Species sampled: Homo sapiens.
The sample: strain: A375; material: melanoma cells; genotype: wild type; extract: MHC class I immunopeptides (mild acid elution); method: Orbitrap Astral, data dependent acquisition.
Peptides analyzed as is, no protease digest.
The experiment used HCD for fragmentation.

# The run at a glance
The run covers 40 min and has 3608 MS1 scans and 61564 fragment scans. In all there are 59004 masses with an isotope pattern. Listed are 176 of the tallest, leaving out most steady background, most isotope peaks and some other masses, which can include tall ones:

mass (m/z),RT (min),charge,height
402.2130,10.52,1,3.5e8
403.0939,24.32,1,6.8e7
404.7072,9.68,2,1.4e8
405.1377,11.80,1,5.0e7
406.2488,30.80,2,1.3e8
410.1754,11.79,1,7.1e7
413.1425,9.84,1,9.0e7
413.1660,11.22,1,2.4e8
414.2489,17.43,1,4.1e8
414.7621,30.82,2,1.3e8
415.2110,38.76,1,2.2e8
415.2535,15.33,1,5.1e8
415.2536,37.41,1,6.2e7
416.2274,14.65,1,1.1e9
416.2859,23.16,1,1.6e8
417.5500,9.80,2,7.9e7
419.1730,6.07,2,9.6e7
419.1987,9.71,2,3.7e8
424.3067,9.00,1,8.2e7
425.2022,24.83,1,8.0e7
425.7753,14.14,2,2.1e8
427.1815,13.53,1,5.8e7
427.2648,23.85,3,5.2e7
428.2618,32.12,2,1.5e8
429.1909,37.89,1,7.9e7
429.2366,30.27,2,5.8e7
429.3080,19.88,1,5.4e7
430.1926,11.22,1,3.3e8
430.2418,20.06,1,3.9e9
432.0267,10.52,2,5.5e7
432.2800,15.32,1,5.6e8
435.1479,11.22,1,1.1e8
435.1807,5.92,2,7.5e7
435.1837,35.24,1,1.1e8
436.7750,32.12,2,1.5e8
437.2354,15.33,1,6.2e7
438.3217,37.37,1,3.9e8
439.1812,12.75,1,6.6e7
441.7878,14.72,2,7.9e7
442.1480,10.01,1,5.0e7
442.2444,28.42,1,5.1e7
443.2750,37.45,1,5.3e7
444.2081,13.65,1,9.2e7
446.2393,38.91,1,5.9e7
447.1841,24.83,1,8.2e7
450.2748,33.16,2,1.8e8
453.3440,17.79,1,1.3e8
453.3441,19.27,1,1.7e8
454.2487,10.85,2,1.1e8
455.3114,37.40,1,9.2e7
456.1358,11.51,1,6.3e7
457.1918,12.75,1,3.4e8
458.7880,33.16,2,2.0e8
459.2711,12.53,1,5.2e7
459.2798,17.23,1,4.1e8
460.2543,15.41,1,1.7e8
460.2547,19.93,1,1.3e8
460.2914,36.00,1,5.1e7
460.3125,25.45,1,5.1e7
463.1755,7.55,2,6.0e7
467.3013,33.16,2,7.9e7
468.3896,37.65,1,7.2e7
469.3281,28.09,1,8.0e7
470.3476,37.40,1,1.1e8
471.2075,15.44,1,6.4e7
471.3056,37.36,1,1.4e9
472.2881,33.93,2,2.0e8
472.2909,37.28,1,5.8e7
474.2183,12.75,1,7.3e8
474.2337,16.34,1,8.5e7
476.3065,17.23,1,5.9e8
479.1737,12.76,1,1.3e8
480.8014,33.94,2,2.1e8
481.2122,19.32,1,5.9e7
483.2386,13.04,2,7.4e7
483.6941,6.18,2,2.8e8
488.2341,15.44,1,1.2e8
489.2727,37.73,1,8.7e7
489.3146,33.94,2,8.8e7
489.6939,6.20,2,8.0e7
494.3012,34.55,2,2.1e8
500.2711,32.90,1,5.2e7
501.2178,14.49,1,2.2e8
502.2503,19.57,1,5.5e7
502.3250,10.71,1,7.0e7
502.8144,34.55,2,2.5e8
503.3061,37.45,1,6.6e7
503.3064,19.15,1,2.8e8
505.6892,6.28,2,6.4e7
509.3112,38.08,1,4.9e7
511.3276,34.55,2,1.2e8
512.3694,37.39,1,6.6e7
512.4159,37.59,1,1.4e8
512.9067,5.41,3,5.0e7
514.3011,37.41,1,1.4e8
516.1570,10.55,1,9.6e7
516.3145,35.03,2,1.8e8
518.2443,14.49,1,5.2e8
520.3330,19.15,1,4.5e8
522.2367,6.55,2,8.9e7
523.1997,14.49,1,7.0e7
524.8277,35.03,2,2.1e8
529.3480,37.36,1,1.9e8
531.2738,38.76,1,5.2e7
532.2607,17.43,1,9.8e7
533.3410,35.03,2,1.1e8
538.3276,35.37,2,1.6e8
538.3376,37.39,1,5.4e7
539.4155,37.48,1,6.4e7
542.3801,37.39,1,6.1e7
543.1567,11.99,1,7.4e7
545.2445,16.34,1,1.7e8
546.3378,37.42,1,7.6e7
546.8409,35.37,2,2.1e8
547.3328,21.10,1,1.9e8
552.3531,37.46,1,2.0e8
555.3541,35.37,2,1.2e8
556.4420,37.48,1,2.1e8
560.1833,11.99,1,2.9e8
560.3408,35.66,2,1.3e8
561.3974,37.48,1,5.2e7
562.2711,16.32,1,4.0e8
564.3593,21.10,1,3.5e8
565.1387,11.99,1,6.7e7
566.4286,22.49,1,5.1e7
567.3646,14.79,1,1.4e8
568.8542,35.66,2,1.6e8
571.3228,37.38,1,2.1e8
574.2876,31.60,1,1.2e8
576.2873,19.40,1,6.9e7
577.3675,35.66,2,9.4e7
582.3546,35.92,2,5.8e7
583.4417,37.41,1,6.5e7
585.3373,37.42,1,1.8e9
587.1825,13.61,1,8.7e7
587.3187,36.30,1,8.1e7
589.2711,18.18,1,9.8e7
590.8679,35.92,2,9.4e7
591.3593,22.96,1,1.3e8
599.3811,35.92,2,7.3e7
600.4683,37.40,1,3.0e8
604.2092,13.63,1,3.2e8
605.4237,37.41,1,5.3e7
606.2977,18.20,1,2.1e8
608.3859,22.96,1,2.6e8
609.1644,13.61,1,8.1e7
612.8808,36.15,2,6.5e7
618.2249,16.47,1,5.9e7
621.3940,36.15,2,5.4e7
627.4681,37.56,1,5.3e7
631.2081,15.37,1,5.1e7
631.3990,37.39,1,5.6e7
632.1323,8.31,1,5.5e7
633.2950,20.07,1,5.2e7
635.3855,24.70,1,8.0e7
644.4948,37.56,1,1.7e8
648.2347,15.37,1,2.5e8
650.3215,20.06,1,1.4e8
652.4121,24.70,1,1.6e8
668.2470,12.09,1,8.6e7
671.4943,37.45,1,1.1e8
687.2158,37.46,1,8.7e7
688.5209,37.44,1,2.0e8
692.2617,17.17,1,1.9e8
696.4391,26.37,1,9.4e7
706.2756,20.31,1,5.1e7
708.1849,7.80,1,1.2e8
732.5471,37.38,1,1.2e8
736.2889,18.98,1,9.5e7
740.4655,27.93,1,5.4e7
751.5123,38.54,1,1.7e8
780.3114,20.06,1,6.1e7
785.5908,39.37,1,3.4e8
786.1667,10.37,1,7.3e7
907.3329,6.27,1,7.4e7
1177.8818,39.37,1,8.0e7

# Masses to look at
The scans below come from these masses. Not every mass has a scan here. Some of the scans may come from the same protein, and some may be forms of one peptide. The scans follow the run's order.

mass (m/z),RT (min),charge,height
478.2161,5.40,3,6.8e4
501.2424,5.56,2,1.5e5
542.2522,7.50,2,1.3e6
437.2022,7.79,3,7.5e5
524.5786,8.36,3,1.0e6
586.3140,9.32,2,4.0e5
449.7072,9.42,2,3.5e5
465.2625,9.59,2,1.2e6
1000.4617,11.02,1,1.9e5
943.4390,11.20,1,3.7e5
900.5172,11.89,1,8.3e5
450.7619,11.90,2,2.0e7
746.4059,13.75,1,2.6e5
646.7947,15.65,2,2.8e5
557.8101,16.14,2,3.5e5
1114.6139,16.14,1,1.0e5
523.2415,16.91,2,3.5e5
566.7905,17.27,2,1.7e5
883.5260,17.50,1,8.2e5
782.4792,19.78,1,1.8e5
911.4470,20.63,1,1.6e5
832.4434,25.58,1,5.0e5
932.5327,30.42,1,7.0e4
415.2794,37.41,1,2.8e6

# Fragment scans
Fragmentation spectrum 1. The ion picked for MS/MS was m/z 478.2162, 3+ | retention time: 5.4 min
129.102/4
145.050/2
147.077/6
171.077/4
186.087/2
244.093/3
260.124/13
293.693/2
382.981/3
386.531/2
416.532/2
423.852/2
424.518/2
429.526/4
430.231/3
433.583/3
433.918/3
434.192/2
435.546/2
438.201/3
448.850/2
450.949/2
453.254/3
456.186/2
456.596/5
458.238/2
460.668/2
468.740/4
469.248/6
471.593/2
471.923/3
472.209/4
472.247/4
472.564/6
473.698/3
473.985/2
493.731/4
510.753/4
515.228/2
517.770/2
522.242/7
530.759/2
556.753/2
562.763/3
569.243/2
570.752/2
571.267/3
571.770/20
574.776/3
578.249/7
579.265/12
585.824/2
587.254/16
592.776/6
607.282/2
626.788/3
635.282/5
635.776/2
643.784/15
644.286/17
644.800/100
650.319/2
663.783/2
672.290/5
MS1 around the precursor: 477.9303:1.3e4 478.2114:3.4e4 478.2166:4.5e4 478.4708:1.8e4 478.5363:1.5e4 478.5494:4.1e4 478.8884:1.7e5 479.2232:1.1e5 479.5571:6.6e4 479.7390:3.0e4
Peak assignments:
| m/z | ion |
|---|---|
| 147.077 | y2 |
| 186.087 | b2 |
| 493.731 | b11 2+ |
| 522.242 | b12 2+ |
| 579.265 | b13 2+ |
| 643.784 | b14 2+ |
| 587.254 | y13-NH3 2+ |
| 570.752 | b13-NH3 2+ |
| 472.209 | p-H2O 3+ |
| 644.286 | b14 2+ isotope |
Top hit: GQGAHHAAGQAGNEAG
How sure: 0.90

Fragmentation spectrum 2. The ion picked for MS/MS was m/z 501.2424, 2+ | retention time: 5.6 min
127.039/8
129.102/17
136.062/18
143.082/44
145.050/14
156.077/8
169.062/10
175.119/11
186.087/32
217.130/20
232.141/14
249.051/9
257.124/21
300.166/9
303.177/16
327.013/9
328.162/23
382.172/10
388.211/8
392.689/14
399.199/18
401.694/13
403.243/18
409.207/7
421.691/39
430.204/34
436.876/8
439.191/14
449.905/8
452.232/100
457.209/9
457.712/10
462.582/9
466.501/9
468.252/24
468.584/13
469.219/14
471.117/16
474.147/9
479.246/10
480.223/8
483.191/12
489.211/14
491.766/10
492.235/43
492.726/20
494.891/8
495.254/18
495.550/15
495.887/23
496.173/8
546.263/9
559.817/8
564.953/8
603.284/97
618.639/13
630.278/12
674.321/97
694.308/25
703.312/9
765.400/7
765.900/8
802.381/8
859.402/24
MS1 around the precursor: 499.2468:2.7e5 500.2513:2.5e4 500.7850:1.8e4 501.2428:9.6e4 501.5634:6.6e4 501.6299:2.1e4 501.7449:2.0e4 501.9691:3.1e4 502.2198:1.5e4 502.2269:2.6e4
Peak assignments:
| m/z | ion |
|---|---|
| 175.119 | y1 |
| 232.141 | y2 |
| 303.177 | y3 |
| 546.263 | y5 |
| 603.284 | y6 |
| 674.321 | y7 |
| 802.381 | y8 |
| 401.694 | y8 2+ |
| 859.402 | y9 |
| 430.204 | y9 2+ |
| 143.082 | b2 |
| 328.162 | b4 |
| 399.199 | b5 |
| 392.689 | y8-H2O 2+ |
| 421.691 | y9-NH3 2+ |
| 457.209 | y10-NH3 2+ |
| 382.172 | b5-NH3 |
| 439.191 | b6-NH3 |
| 300.166 | a4 |
| 492.235 | p-H2O 2+ |
| 492.726 | p-NH3 2+ |
| 186.087 | internal-GQ |
| 257.124 | internal-AGQ |
| 457.712 | y10-NH3 2+ isotope |
Top hit: AAGQAGNEAGR
How sure: 0.99

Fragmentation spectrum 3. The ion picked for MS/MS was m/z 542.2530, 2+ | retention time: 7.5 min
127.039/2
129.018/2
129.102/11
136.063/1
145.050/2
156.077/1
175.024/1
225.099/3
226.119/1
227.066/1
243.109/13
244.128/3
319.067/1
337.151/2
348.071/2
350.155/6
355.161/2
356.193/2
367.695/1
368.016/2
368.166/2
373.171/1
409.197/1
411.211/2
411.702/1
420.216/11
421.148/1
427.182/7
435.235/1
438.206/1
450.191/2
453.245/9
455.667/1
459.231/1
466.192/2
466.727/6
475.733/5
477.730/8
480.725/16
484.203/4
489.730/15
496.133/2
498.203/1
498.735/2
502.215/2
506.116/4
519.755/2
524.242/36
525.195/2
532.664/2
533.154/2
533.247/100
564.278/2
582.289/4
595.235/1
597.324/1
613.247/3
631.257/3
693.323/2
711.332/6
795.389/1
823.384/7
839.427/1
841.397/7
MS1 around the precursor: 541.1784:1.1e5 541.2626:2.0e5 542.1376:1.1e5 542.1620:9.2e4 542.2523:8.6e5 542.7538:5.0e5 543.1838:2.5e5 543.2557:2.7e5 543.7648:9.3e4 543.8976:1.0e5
Peak assignments:
| m/z | ion |
|---|---|
| 243.109 | y2 |
| 356.193 | y3 |
| 453.245 | y4 |
| 582.289 | y5 |
| 711.332 | y6 |
| 839.427 | y7 |
| 420.216 | y7 2+ |
| 477.730 | y8 2+ |
| 373.171 | b3 |
| 502.215 | b4 |
| 631.257 | b5 |
| 841.397 | b7 |
| 489.730 | b8 2+ |
| 225.099 | y2-H2O |
| 435.235 | y4-H2O |
| 564.278 | y5-H2O |
| 693.323 | y6-H2O |
| 411.211 | y7-H2O 2+ |
| 411.702 | y7-NH3 2+ |
| 227.066 | b2-H2O |
| 355.161 | b3-H2O |
| 484.203 | b4-H2O |
| 613.247 | b5-H2O |
| 823.384 | b7-H2O |
| 480.725 | b8-H2O 2+ |
| 533.247 | p-H2O 2+ |
| 244.128 | internal-DK |
Top hit: EDKEEPLHS
How sure: 0.99

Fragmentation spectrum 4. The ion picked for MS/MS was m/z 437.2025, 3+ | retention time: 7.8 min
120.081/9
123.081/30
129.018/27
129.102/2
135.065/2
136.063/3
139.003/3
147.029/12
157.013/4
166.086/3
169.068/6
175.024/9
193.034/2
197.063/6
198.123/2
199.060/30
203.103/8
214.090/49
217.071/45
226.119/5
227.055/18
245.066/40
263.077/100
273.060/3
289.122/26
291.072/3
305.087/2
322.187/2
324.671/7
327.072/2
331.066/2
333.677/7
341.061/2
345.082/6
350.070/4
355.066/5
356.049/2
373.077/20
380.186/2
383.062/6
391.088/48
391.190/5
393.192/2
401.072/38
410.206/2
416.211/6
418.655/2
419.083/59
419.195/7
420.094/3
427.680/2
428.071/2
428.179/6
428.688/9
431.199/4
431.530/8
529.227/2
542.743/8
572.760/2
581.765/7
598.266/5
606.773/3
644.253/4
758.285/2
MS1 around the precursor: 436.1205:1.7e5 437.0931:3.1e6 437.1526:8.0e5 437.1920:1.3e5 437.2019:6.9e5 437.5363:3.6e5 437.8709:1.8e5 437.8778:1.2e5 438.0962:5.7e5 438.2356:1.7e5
Peak assignments:
| m/z | ion |
|---|---|
| 166.086 | y1 |
| 333.677 | y5 2+ |
| 391.190 | y6 2+ |
| 542.743 | y9 2+ |
| 606.773 | y10 2+ |
| 226.119 | b2 |
| 529.227 | b5 |
| 644.253 | b6 |
| 572.760 | b10 2+ |
| 324.671 | y5-H2O 2+ |
| 198.123 | a2 |
| 431.199 | p-H2O 3+ |
| 431.530 | p-NH3 3+ |
| 120.081 | immonium F |
Top hit: PQTSDDEKKDF
How sure: 0.90

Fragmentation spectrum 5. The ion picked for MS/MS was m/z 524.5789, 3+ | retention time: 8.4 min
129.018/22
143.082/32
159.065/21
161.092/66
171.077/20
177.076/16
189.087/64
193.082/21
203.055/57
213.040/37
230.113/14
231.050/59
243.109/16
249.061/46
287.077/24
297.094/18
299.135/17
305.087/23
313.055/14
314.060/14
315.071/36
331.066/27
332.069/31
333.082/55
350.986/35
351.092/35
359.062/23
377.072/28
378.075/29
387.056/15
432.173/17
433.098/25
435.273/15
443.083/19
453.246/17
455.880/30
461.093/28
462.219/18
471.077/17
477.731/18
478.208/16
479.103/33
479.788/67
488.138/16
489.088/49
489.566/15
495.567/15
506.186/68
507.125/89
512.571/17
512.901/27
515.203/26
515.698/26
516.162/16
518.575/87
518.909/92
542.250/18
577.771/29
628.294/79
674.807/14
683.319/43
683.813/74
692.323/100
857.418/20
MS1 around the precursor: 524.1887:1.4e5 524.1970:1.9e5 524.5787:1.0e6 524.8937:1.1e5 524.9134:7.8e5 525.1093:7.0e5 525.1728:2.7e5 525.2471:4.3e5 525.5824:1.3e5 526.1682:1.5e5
Compared with scan 3, this peptide measures about 488.22 Da heavier. The peaks in common include that scan's y2, y4 and y8 2+.
Peak assignments:
| m/z | ion |
|---|---|
| 243.109 | y2 |
| 453.246 | y4 |
| 477.731 | y8 2+ |
| 542.250 | y9 2+ |
| 577.771 | y10 2+ |
| 628.294 | y11 2+ |
| 692.323 | y12 2+ |
| 495.567 | y13 3+ |
| 189.087 | b2 |
| 683.319 | y12-H2O 2+ |
| 683.813 | y12-NH3 2+ |
| 171.077 | b2-H2O |
| 299.135 | b3-H2O |
| 161.092 | a2 |
| 518.575 | p-H2O 3+ |
| 518.909 | p-H2O 3+ isotope |
Top hit: STQTAEDKEEPLHS
How sure: 0.99

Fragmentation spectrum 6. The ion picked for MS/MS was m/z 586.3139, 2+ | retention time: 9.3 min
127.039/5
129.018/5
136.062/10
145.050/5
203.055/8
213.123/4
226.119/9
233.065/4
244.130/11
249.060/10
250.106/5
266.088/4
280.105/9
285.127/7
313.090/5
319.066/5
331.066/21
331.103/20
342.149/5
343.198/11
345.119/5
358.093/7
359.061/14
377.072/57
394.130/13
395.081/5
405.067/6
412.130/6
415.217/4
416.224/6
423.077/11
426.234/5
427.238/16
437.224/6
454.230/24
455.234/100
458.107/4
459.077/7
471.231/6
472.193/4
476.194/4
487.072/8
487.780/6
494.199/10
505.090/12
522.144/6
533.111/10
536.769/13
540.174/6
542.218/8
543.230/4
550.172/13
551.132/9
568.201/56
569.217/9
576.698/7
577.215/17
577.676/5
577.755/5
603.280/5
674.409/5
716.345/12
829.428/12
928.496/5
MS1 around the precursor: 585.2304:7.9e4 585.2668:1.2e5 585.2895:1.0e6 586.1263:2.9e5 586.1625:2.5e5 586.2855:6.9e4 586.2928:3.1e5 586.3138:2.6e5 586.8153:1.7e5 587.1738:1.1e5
Peak assignments:
| m/z | ion |
|---|---|
| 716.345 | y6 |
| 829.428 | y7 |
| 415.217 | y7 2+ |
| 928.496 | y8 |
| 244.130 | b3 |
| 343.198 | b4 |
| 226.119 | b3-H2O |
Top hit: GSVVINARNQN
How sure: 0.60

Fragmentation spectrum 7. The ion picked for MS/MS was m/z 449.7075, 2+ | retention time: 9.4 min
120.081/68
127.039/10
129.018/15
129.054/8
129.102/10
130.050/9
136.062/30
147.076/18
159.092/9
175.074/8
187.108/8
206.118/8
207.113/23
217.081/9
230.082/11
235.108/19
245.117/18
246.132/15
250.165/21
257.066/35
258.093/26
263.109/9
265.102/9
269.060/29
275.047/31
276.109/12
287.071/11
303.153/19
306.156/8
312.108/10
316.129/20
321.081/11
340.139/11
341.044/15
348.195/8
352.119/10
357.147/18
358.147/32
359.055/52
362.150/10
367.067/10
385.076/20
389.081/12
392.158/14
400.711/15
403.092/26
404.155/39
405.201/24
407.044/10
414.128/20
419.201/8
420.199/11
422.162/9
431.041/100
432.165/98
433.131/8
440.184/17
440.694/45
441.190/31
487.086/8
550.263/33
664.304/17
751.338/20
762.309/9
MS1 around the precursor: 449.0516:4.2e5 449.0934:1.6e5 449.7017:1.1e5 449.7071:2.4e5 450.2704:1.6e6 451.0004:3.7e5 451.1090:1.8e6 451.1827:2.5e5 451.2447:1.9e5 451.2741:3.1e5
Peak assignments:
| m/z | ion |
|---|---|
| 245.117 | y2 |
| 550.263 | y5 |
| 664.304 | y6 |
| 235.108 | b2 |
| 130.050 | y1-H2O |
| 207.113 | a2 |
| 440.694 | p-H2O 2+ |
| 441.190 | p-NH3 2+ |
| 306.156 | internal-PAH |
| 420.199 | internal-NPAH |
| 120.081 | immonium F |
Top hit: FSNPAHPE
How sure: 0.95

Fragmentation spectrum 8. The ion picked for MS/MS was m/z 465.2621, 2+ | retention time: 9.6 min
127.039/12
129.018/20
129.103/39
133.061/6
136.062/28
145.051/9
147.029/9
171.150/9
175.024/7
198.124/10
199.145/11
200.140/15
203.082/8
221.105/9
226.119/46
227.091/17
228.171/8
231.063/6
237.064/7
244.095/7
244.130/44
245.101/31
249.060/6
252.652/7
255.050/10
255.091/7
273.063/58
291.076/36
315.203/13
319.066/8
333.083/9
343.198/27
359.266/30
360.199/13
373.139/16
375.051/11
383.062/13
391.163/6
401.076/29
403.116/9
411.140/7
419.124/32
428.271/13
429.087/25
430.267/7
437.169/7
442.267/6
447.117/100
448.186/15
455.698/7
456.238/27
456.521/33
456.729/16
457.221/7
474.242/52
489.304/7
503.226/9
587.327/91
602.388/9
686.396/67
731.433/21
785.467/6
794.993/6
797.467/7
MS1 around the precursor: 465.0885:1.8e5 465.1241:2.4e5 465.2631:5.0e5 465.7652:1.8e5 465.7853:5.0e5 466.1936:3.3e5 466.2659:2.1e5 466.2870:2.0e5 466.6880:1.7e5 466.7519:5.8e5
Peak assignments:
| m/z | ion |
|---|---|
| 133.061 | y1 |
| 360.199 | y3 |
| 474.242 | y4 |
| 587.327 | y5 |
| 686.396 | y6 |
| 785.467 | y7 |
| 244.130 | b3 |
| 343.198 | b4 |
| 797.467 | b8 |
| 457.221 | y4-NH3 |
| 226.119 | b3-H2O |
| 315.203 | a4 |
Top hit: GSVVINARN
How sure: 0.99

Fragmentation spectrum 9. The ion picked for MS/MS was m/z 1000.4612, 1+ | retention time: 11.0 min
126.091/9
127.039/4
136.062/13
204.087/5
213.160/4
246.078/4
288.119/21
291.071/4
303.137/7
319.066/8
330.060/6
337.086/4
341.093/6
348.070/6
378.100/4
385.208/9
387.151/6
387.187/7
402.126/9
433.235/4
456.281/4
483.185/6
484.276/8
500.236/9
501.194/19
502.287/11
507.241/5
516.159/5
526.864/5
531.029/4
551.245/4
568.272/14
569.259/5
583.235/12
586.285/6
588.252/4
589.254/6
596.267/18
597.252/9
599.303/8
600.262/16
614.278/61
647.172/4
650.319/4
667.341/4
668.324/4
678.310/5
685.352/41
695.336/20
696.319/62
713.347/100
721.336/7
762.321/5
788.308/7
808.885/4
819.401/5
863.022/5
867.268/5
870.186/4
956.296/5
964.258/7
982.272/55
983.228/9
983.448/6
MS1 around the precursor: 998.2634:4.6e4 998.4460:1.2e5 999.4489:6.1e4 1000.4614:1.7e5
Peak assignments:
| m/z | ion |
|---|---|
| 288.119 | y3 |
| 387.187 | y4 |
| 788.308 | y8 |
| 213.160 | b2 |
| 614.278 | b6 |
| 713.347 | b7 |
| 596.267 | b6-H2O |
| 597.252 | b6-NH3 |
| 695.336 | b7-H2O |
| 696.319 | b7-NH3 |
| 586.285 | a6 |
| 685.352 | a7 |
| 387.151 | internal-DGDV |
| 402.126 | internal-NDGD |
Top hit: IVNDGDVPDG
How sure: 0.90

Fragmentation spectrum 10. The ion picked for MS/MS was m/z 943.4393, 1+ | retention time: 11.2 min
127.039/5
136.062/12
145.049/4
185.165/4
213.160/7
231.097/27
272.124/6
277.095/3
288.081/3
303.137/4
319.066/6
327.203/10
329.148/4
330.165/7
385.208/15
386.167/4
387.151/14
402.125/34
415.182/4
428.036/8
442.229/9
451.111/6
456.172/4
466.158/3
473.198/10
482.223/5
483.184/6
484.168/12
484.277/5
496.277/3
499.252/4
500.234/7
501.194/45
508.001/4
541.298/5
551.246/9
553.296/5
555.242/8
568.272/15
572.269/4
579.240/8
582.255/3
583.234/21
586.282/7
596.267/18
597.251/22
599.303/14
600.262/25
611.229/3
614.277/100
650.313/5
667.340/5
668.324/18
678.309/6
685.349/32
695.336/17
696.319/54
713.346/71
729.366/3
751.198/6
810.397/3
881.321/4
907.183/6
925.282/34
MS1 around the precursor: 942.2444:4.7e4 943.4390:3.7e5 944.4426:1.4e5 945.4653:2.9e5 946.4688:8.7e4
Against scan 9, the neutral mass is about 57.02 Da lighter. The peaks in common include that scan's b2, b6 and b7. Moved by the same mass: scan 9's y3 to 231.097 (y2 here), y4 to 330.165 (y3 here).
Peak assignments:
| m/z | ion |
|---|---|
| 231.097 | y2 |
| 330.165 | y3 |
| 213.160 | b2 |
| 327.203 | b3 |
| 442.229 | b4 |
| 499.252 | b5 |
| 614.277 | b6 |
| 713.346 | b7 |
| 810.397 | b8 |
| 482.223 | b5-NH3 |
| 596.267 | b6-H2O |
| 597.251 | b6-NH3 |
| 695.336 | b7-H2O |
| 696.319 | b7-NH3 |
| 185.165 | a2 |
| 586.282 | a6 |
| 685.349 | a7 |
| 272.124 | internal-GDV |
| 288.081 | internal-DGD |
| 386.167 | internal-VNDG |
| 387.151 | internal-DGDV |
| 402.125 | internal-NDGD |
Top hit: IVNDGDVPD
How sure: 0.99

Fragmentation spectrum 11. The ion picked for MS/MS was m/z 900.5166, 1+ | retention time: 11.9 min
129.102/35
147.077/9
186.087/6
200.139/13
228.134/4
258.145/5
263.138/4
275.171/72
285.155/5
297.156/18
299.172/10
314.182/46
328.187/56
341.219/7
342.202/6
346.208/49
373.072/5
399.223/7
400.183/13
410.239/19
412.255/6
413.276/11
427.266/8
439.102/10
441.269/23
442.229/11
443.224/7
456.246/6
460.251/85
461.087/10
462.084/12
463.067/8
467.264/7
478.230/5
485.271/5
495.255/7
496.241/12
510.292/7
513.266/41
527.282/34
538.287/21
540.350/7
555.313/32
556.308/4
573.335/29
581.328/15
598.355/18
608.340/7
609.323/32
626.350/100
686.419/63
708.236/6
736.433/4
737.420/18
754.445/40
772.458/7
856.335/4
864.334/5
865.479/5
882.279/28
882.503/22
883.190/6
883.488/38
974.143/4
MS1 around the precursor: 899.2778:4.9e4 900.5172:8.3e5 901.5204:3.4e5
Peak assignments:
| m/z | ion |
|---|---|
| 147.077 | y1 |
| 275.171 | y2 |
| 346.208 | y3 |
| 460.251 | y4 |
| 573.335 | y5 |
| 686.419 | y6 |
| 328.187 | b3 |
| 441.269 | b4 |
| 555.313 | b5 |
| 626.350 | b6 |
| 754.445 | b7 |
| 443.224 | y4-NH3 |
| 556.308 | y5-NH3 |
| 538.287 | b5-NH3 |
| 608.340 | b6-H2O |
| 609.323 | b6-NH3 |
| 736.433 | b7-H2O |
| 737.420 | b7-NH3 |
| 413.276 | a4 |
| 598.355 | a6 |
| 882.503 | p-H2O |
| 883.488 | p-NH3 |
| 186.087 | internal-NA |
| 200.139 | internal-AK |
| 228.134 | internal-IN |
| 299.172 | internal-INA |
| 314.182 | internal-NAK |
| 341.219 | internal-IIN |
| 342.202 | internal-DII |
| 412.255 | internal-IINA |
| 427.266 | internal-INAK |
| 456.246 | internal-DIIN |
Top hit: VDIINAKQ
How sure: 0.99

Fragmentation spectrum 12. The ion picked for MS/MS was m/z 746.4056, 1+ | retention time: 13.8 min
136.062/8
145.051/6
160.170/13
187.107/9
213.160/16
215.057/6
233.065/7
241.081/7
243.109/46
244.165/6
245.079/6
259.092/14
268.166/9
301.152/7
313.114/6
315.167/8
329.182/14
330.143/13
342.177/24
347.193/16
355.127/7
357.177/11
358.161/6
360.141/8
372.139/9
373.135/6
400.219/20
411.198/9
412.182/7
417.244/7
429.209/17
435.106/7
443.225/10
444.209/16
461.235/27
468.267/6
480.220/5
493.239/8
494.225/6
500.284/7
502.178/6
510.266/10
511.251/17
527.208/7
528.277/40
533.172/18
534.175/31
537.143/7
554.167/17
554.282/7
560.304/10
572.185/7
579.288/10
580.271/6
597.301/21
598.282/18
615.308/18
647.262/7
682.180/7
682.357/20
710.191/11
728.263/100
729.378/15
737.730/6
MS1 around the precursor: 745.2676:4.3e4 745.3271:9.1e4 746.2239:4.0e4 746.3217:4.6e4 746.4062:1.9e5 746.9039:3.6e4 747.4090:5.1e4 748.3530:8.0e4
Peak assignments:
| m/z | ion |
|---|---|
| 347.193 | y3 |
| 461.235 | y4 |
| 560.304 | y5 |
| 187.107 | b2 |
| 400.219 | b4 |
| 528.277 | b5 |
| 615.308 | b6 |
| 329.182 | y3-H2O |
| 443.225 | y4-H2O |
| 444.209 | y4-NH3 |
| 510.266 | b5-H2O |
| 511.251 | b5-NH3 |
| 597.301 | b6-H2O |
| 598.282 | b6-NH3 |
| 500.284 | a5 |
| 729.378 | p-NH3 |
| 301.152 | internal-SVN |
| 330.143 | internal-NQS |
| 342.177 | internal-VNQ |
| 429.209 | internal-SVNQ |
Top hit: VSVNQSL
How sure: 0.90

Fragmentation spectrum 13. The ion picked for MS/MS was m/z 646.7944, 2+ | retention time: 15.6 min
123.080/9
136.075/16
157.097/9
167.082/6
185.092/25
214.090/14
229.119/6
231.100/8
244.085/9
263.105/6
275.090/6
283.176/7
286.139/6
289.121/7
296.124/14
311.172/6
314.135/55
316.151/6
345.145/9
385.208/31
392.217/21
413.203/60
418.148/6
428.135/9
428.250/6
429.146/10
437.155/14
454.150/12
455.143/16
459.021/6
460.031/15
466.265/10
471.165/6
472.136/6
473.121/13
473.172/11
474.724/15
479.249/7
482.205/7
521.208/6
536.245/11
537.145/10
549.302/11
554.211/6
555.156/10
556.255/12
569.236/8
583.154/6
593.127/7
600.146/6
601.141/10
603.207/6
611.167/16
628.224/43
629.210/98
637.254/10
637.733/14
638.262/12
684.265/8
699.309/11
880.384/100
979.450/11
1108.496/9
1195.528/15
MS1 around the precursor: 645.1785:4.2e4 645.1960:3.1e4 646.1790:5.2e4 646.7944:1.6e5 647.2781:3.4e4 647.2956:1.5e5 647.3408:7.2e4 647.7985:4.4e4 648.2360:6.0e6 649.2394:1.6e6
Peak assignments:
| m/z | ion |
|---|---|
| 345.145 | y2 |
| 482.205 | y3 |
| 569.236 | y4 |
| 684.265 | y5 |
| 880.384 | y7 |
| 979.450 | y8 |
| 1108.496 | y9 |
| 1195.528 | y10 |
| 185.092 | b2 |
| 314.135 | b3 |
| 413.203 | b4 |
| 474.724 | b9 2+ |
| 556.255 | b10 2+ |
| 167.082 | b2-H2O |
| 296.124 | b3-H2O |
| 157.097 | a2 |
| 286.139 | a3 |
| 385.208 | a4 |
| 229.119 | internal-EV |
| 316.151 | internal-SEV |
| 536.245 | internal-PVDSH |
| 699.309 | internal-PVDSHY |
| 136.075 | immonium Y |
Top hit: PSEVPVDSHYY
How sure: 0.99

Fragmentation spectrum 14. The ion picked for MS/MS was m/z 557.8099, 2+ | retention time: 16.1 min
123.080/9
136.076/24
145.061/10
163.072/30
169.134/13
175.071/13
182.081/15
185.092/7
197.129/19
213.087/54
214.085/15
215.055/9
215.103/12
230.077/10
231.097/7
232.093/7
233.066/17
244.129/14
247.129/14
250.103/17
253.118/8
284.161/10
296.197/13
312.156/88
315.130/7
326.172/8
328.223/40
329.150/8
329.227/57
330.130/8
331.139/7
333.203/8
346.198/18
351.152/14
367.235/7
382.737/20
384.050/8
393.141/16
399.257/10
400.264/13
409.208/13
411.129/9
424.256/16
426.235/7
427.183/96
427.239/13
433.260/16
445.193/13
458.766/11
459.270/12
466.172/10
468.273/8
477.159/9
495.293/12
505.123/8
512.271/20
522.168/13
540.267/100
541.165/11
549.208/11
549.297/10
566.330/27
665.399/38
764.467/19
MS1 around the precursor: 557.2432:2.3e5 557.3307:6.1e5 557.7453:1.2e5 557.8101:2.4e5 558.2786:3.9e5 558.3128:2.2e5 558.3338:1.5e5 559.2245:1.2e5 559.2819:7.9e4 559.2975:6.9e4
Peak assignments:
| m/z | ion |
|---|---|
| 163.072 | y2 |
| 250.103 | y3 |
| 351.152 | y4 |
| 197.129 | b2 |
| 296.197 | b3 |
| 367.235 | b4 |
| 495.293 | b6 |
| 566.330 | b7 |
| 665.399 | b8 |
| 764.467 | b9 |
| 145.061 | y2-H2O |
| 232.093 | y3-H2O |
| 169.134 | a2 |
Top hit: PVVAAGAVVTSSG
How sure: 0.99

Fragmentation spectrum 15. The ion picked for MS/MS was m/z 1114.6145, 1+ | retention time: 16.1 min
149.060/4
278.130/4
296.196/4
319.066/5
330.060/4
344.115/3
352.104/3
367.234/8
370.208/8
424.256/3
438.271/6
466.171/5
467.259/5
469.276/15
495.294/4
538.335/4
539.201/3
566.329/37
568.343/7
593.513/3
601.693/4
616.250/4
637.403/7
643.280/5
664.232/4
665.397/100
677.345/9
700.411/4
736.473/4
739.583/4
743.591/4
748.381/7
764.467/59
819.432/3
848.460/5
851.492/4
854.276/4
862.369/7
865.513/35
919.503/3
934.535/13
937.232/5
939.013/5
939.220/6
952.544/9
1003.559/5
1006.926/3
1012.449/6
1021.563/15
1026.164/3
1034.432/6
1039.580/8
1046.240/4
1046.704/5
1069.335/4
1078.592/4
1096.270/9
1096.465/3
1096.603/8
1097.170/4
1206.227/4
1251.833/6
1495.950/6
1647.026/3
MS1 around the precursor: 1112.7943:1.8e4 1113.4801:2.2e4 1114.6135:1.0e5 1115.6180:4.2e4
The same neutral mass as scan 14, in a different charge state and at about the same time. The peaks in common include that scan's b3, b4, b6, b7, b8 and b9.
Peak assignments:
| m/z | ion |
|---|---|
| 677.345 | y8 |
| 748.381 | y9 |
| 296.196 | b3 |
| 367.234 | b4 |
| 438.271 | b5 |
| 495.294 | b6 |
| 566.329 | b7 |
| 665.397 | b8 |
| 764.467 | b9 |
| 865.513 | b10 |
| 952.544 | b11 |
| 1039.580 | b12 |
| 934.535 | b11-H2O |
| 1021.563 | b12-H2O |
| 538.335 | a7 |
| 637.403 | a8 |
| 736.473 | a9 |
| 1096.603 | p-H2O |
Top hit: PVVAAGAVVTSSG
How sure: 0.99

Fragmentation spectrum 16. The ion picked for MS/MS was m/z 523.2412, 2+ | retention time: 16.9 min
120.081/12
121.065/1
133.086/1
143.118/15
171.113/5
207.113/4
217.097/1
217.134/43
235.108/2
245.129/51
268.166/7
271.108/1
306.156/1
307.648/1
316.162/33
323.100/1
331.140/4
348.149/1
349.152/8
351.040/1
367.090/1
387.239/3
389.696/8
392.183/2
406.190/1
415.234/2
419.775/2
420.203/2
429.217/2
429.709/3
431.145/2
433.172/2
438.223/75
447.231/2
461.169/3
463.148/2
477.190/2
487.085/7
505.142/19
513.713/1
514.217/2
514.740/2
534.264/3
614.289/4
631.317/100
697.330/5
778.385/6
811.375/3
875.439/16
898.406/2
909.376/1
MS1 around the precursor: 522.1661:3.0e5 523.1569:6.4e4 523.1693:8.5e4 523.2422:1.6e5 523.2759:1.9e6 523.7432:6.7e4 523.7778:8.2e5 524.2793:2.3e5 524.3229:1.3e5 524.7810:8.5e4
Against scan 7, this peptide measures about 147.07 Da heavier. Shared peaks include that scan's b2. Shifted by that mass: that scan's y2 to 392.183 (y3 here), y5 to 697.330 (y6 here), y6 to 811.375 (y7 here).
Peak assignments:
| m/z | ion |
|---|---|
| 392.183 | y3 |
| 697.330 | y6 |
| 811.375 | y7 |
| 406.190 | y7 2+ |
| 898.406 | y8 |
| 235.108 | b2 |
| 349.152 | b3 |
| 217.097 | b2-H2O |
| 331.140 | b3-H2O |
| 207.113 | a2 |
| 120.081 | immonium F |
Top hit: FSNPAHPEF
How sure: 0.90

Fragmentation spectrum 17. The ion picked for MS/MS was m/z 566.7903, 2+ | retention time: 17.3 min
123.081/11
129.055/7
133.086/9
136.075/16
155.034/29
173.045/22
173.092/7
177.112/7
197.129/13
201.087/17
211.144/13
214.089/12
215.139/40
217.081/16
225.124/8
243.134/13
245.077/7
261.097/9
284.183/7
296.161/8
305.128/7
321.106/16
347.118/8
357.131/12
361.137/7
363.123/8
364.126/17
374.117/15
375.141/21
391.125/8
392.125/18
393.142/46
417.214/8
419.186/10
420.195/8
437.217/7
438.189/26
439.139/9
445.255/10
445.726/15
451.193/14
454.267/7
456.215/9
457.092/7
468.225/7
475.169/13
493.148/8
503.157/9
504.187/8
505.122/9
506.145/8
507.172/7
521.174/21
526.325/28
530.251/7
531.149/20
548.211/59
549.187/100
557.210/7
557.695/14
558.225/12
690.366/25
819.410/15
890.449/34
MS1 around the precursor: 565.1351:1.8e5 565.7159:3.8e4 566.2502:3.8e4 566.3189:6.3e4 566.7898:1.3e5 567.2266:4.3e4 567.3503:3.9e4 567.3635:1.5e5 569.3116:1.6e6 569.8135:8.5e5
Peak assignments:
| m/z | ion |
|---|---|
| 690.366 | y6 |
| 819.410 | y7 |
| 890.449 | y8 |
| 445.726 | y8 2+ |
| 243.134 | b2 |
| 437.217 | y8-NH3 2+ |
| 225.124 | b2-H2O |
| 296.161 | b3-H2O |
| 215.139 | a2 |
Top hit: ELAEDDSILK
How sure: 0.60

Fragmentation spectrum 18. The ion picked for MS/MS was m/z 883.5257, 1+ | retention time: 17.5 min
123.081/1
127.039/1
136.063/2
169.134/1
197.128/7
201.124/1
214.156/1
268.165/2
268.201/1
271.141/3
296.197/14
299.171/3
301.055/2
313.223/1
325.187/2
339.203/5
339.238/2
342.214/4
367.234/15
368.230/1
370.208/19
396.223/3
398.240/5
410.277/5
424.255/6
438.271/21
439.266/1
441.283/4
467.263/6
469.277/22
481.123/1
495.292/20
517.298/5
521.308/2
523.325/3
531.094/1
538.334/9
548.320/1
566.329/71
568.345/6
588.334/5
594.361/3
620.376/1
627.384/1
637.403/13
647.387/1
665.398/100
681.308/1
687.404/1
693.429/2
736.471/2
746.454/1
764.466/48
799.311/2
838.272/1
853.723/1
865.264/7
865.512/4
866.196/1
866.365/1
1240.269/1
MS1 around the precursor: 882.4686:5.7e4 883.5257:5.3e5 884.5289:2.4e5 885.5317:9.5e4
Against scan 14, this peptide measures about 231.09 Da lighter. The peaks in common include that scan's b2, b3, b4, b6, b7, b8 and b9.
Peak assignments:
| m/z | ion |
|---|---|
| 517.298 | y6 |
| 588.334 | y7 |
| 687.404 | y8 |
| 197.128 | b2 |
| 296.197 | b3 |
| 367.234 | b4 |
| 438.271 | b5 |
| 495.292 | b6 |
| 566.329 | b7 |
| 665.398 | b8 |
| 764.466 | b9 |
| 201.124 | y2-H2O |
| 548.320 | b7-H2O |
| 647.387 | b8-H2O |
| 746.454 | b9-H2O |
| 169.134 | a2 |
| 268.201 | a3 |
| 339.238 | a4 |
| 410.277 | a5 |
| 538.334 | a7 |
| 637.403 | a8 |
| 736.471 | a9 |
| 865.512 | p-H2O |
| 271.141 | internal-AAGA |
| 299.171 | internal-VAAG |
Top hit: PVVAAGAVVT
How sure: 0.99

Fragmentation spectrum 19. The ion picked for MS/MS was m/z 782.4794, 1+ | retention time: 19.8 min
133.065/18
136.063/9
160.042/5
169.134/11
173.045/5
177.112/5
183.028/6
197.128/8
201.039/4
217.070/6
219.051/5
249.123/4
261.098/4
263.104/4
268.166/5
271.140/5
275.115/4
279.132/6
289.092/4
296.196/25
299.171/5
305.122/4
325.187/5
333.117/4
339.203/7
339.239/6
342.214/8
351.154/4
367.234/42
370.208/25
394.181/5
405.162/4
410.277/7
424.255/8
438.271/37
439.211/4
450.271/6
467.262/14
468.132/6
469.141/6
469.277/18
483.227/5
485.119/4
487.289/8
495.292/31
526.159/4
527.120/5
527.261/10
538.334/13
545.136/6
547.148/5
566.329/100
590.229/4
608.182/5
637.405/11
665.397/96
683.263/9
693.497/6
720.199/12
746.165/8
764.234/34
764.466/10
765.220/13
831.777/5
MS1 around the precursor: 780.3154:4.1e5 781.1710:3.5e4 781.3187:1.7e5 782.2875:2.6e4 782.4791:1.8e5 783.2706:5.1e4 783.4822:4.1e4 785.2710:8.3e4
Relative to scan 18, this peptide measures about 101.05 Da lighter. Recurring here: scan 18's b2, b3, b4, b5, b6, b7 and b8. Moved by the same mass: scan 18's y7 to 487.289 (y6 here).
Peak assignments:
| m/z | ion |
|---|---|
| 487.289 | y6 |
| 197.128 | b2 |
| 296.196 | b3 |
| 367.234 | b4 |
| 438.271 | b5 |
| 495.292 | b6 |
| 566.329 | b7 |
| 665.397 | b8 |
| 169.134 | a2 |
| 339.239 | a4 |
| 410.277 | a5 |
| 538.334 | a7 |
| 637.405 | a8 |
| 764.466 | p-H2O |
| 271.140 | internal-AAGA |
| 299.171 | internal-VAAG |
Top hit: PVVAAGAVV
How sure: 0.99

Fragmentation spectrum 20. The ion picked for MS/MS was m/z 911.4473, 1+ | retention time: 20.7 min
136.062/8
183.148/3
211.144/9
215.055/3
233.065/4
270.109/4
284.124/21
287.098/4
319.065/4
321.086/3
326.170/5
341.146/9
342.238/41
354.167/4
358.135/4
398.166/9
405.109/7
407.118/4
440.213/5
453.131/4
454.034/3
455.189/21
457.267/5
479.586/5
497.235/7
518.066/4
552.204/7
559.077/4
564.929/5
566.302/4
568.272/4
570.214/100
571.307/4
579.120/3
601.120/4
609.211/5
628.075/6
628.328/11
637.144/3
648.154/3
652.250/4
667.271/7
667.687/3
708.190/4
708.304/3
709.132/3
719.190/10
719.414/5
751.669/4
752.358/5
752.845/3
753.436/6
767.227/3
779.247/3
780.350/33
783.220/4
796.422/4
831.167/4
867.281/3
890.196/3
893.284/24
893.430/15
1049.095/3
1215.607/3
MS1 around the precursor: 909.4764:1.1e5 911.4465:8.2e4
Peak assignments:
| m/z | ion |
|---|---|
| 342.238 | y3 |
| 457.267 | y4 |
| 571.307 | y6 |
| 628.328 | y7 |
| 796.422 | y9 |
| 284.124 | b3 |
| 341.146 | b4 |
| 398.166 | b5 |
| 455.189 | b6 |
| 570.214 | b7 |
| 667.271 | b8 |
| 780.350 | b9 |
| 552.204 | b7-H2O |
| 752.358 | a9 |
| 893.430 | p-H2O |
| 183.148 | internal-PI-CO |
| 211.144 | internal-PI |
| 270.109 | internal-GDP |
| 287.098 | internal-GGGD |
| 326.170 | internal-DPI |
Top hit: DPAGGGDPIL
How sure: 0.99

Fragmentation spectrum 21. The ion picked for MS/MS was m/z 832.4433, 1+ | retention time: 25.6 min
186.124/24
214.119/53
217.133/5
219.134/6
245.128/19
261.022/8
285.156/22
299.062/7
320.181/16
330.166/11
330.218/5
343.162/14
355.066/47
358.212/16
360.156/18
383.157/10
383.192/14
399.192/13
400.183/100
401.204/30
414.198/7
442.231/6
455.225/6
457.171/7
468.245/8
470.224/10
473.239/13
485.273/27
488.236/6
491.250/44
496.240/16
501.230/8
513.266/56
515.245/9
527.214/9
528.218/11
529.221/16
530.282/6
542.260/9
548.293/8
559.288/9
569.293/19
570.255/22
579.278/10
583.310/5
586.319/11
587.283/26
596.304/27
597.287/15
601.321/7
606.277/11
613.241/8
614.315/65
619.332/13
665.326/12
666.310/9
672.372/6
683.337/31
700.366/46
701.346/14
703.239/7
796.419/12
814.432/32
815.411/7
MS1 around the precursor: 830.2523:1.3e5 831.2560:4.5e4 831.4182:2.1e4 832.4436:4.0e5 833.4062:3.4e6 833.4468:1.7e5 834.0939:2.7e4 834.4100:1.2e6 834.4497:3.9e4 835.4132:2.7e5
Peak assignments:
| m/z | ion |
|---|---|
| 219.134 | y2 |
| 320.181 | y3 |
| 548.293 | y5 |
| 619.332 | y6 |
| 214.119 | b2 |
| 285.156 | b3 |
| 400.183 | b4 |
| 513.266 | b5 |
| 614.315 | b6 |
| 701.346 | b7 |
| 530.282 | y5-H2O |
| 601.321 | y6-H2O |
| 383.157 | b4-NH3 |
| 496.240 | b5-NH3 |
| 596.304 | b6-H2O |
| 597.287 | b6-NH3 |
| 683.337 | b7-H2O |
| 186.124 | a2 |
| 485.273 | a5 |
| 586.319 | a6 |
| 814.432 | p-H2O |
| 815.411 | p-NH3 |
| 330.166 | internal-DLT |
| 401.204 | internal-ADLT |
Top hit: NVADLTSL
How sure: 0.99

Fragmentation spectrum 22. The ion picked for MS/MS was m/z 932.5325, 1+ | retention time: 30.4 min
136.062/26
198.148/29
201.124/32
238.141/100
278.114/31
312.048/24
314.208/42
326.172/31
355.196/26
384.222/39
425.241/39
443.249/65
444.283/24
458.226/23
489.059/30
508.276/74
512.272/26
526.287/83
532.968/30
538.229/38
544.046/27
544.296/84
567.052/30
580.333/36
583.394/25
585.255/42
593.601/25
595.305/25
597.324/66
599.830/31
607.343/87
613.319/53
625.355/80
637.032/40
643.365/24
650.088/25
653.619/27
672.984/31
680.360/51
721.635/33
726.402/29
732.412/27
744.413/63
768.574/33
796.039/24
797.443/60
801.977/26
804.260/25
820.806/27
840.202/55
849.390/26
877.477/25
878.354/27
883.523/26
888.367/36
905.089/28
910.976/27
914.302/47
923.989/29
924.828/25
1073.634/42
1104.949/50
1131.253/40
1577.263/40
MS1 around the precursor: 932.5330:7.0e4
Peak assignments:
| m/z | ion |
|---|---|
| 732.412 | y7 |
| 201.124 | b2 |
| 314.208 | b3 |
| 443.249 | b4 |
| 544.296 | b5 |
| 643.365 | b6 |
| 744.413 | b7 |
| 425.241 | b4-H2O |
| 526.287 | b5-H2O |
| 625.355 | b6-H2O |
| 726.402 | b7-H2O |
| 797.443 | b8-H2O |
Top hit: SILETVTAV
How sure: 0.99

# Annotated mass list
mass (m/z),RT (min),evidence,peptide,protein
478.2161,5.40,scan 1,GQGAHHAAGQAGNEAG,SBSN
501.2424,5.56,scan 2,AAGQAGNEAGR,SBSN
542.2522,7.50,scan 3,EDKEEPLHS,TRAP1
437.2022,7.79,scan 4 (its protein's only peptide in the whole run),PQTSDDEKKDF,SLIRP (rests on one peptide)
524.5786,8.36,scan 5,STQTAEDKEEPLHS,TRAP1
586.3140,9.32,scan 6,GSVVINARNQN (uncertain),"NEU1, if the peptide is right"
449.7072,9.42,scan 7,FSNPAHPE,NEU1
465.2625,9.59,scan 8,GSVVINARN,NEU1
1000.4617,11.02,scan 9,IVNDGDVPDG,NEU1
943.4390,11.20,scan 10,IVNDGDVPD,NEU1
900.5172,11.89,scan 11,VDIINAKQ,TPI1
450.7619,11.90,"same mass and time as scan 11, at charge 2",VDIINAKQ,TPI1
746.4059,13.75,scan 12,VSVNQSL,-
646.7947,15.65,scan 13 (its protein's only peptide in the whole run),PSEVPVDSHYY,LOXL4 (rests on one peptide)
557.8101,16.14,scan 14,PVVAAGAVVTSSG,NEU1
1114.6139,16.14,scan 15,PVVAAGAVVTSSG,NEU1
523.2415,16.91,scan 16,FSNPAHPEF,NEU1
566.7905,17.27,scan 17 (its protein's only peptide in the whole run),ELAEDDSILK (uncertain),"ATP5ME, if the peptide is right (rests on one peptide)"
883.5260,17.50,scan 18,PVVAAGAVVT,NEU1
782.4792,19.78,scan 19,PVVAAGAVV,NEU1
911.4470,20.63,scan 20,DPAGGGDPIL,MT-CO1
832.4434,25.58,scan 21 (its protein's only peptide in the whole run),NVADLTSL,PSME2 (rests on one peptide)
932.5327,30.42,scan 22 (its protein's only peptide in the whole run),SILETVTAV,TRIM2 (rests on one peptide)
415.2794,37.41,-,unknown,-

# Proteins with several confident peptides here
- Scans 1 and 2: 2 peptides of Suprabasin (SBSN, Q6UWP8). These scans cover residues 159-169 and 243-258 of its 590 residues.
- Scans 3 and 5: 2 peptides of Heat shock protein 75 kDa, mitochondrial (TRAP1, Q12931). These scans cover residues 60-73 of its 704 residues.
- Scans 7, 8, 9, 10, 14, 15, 16, 18 and 19: 8 peptides of Sialidase-1 (NEU1, Q99519). These scans cover residues 127-136, 273-281, 316-328 and 332-340 of its 415 residues. Scan 6 may belong here too.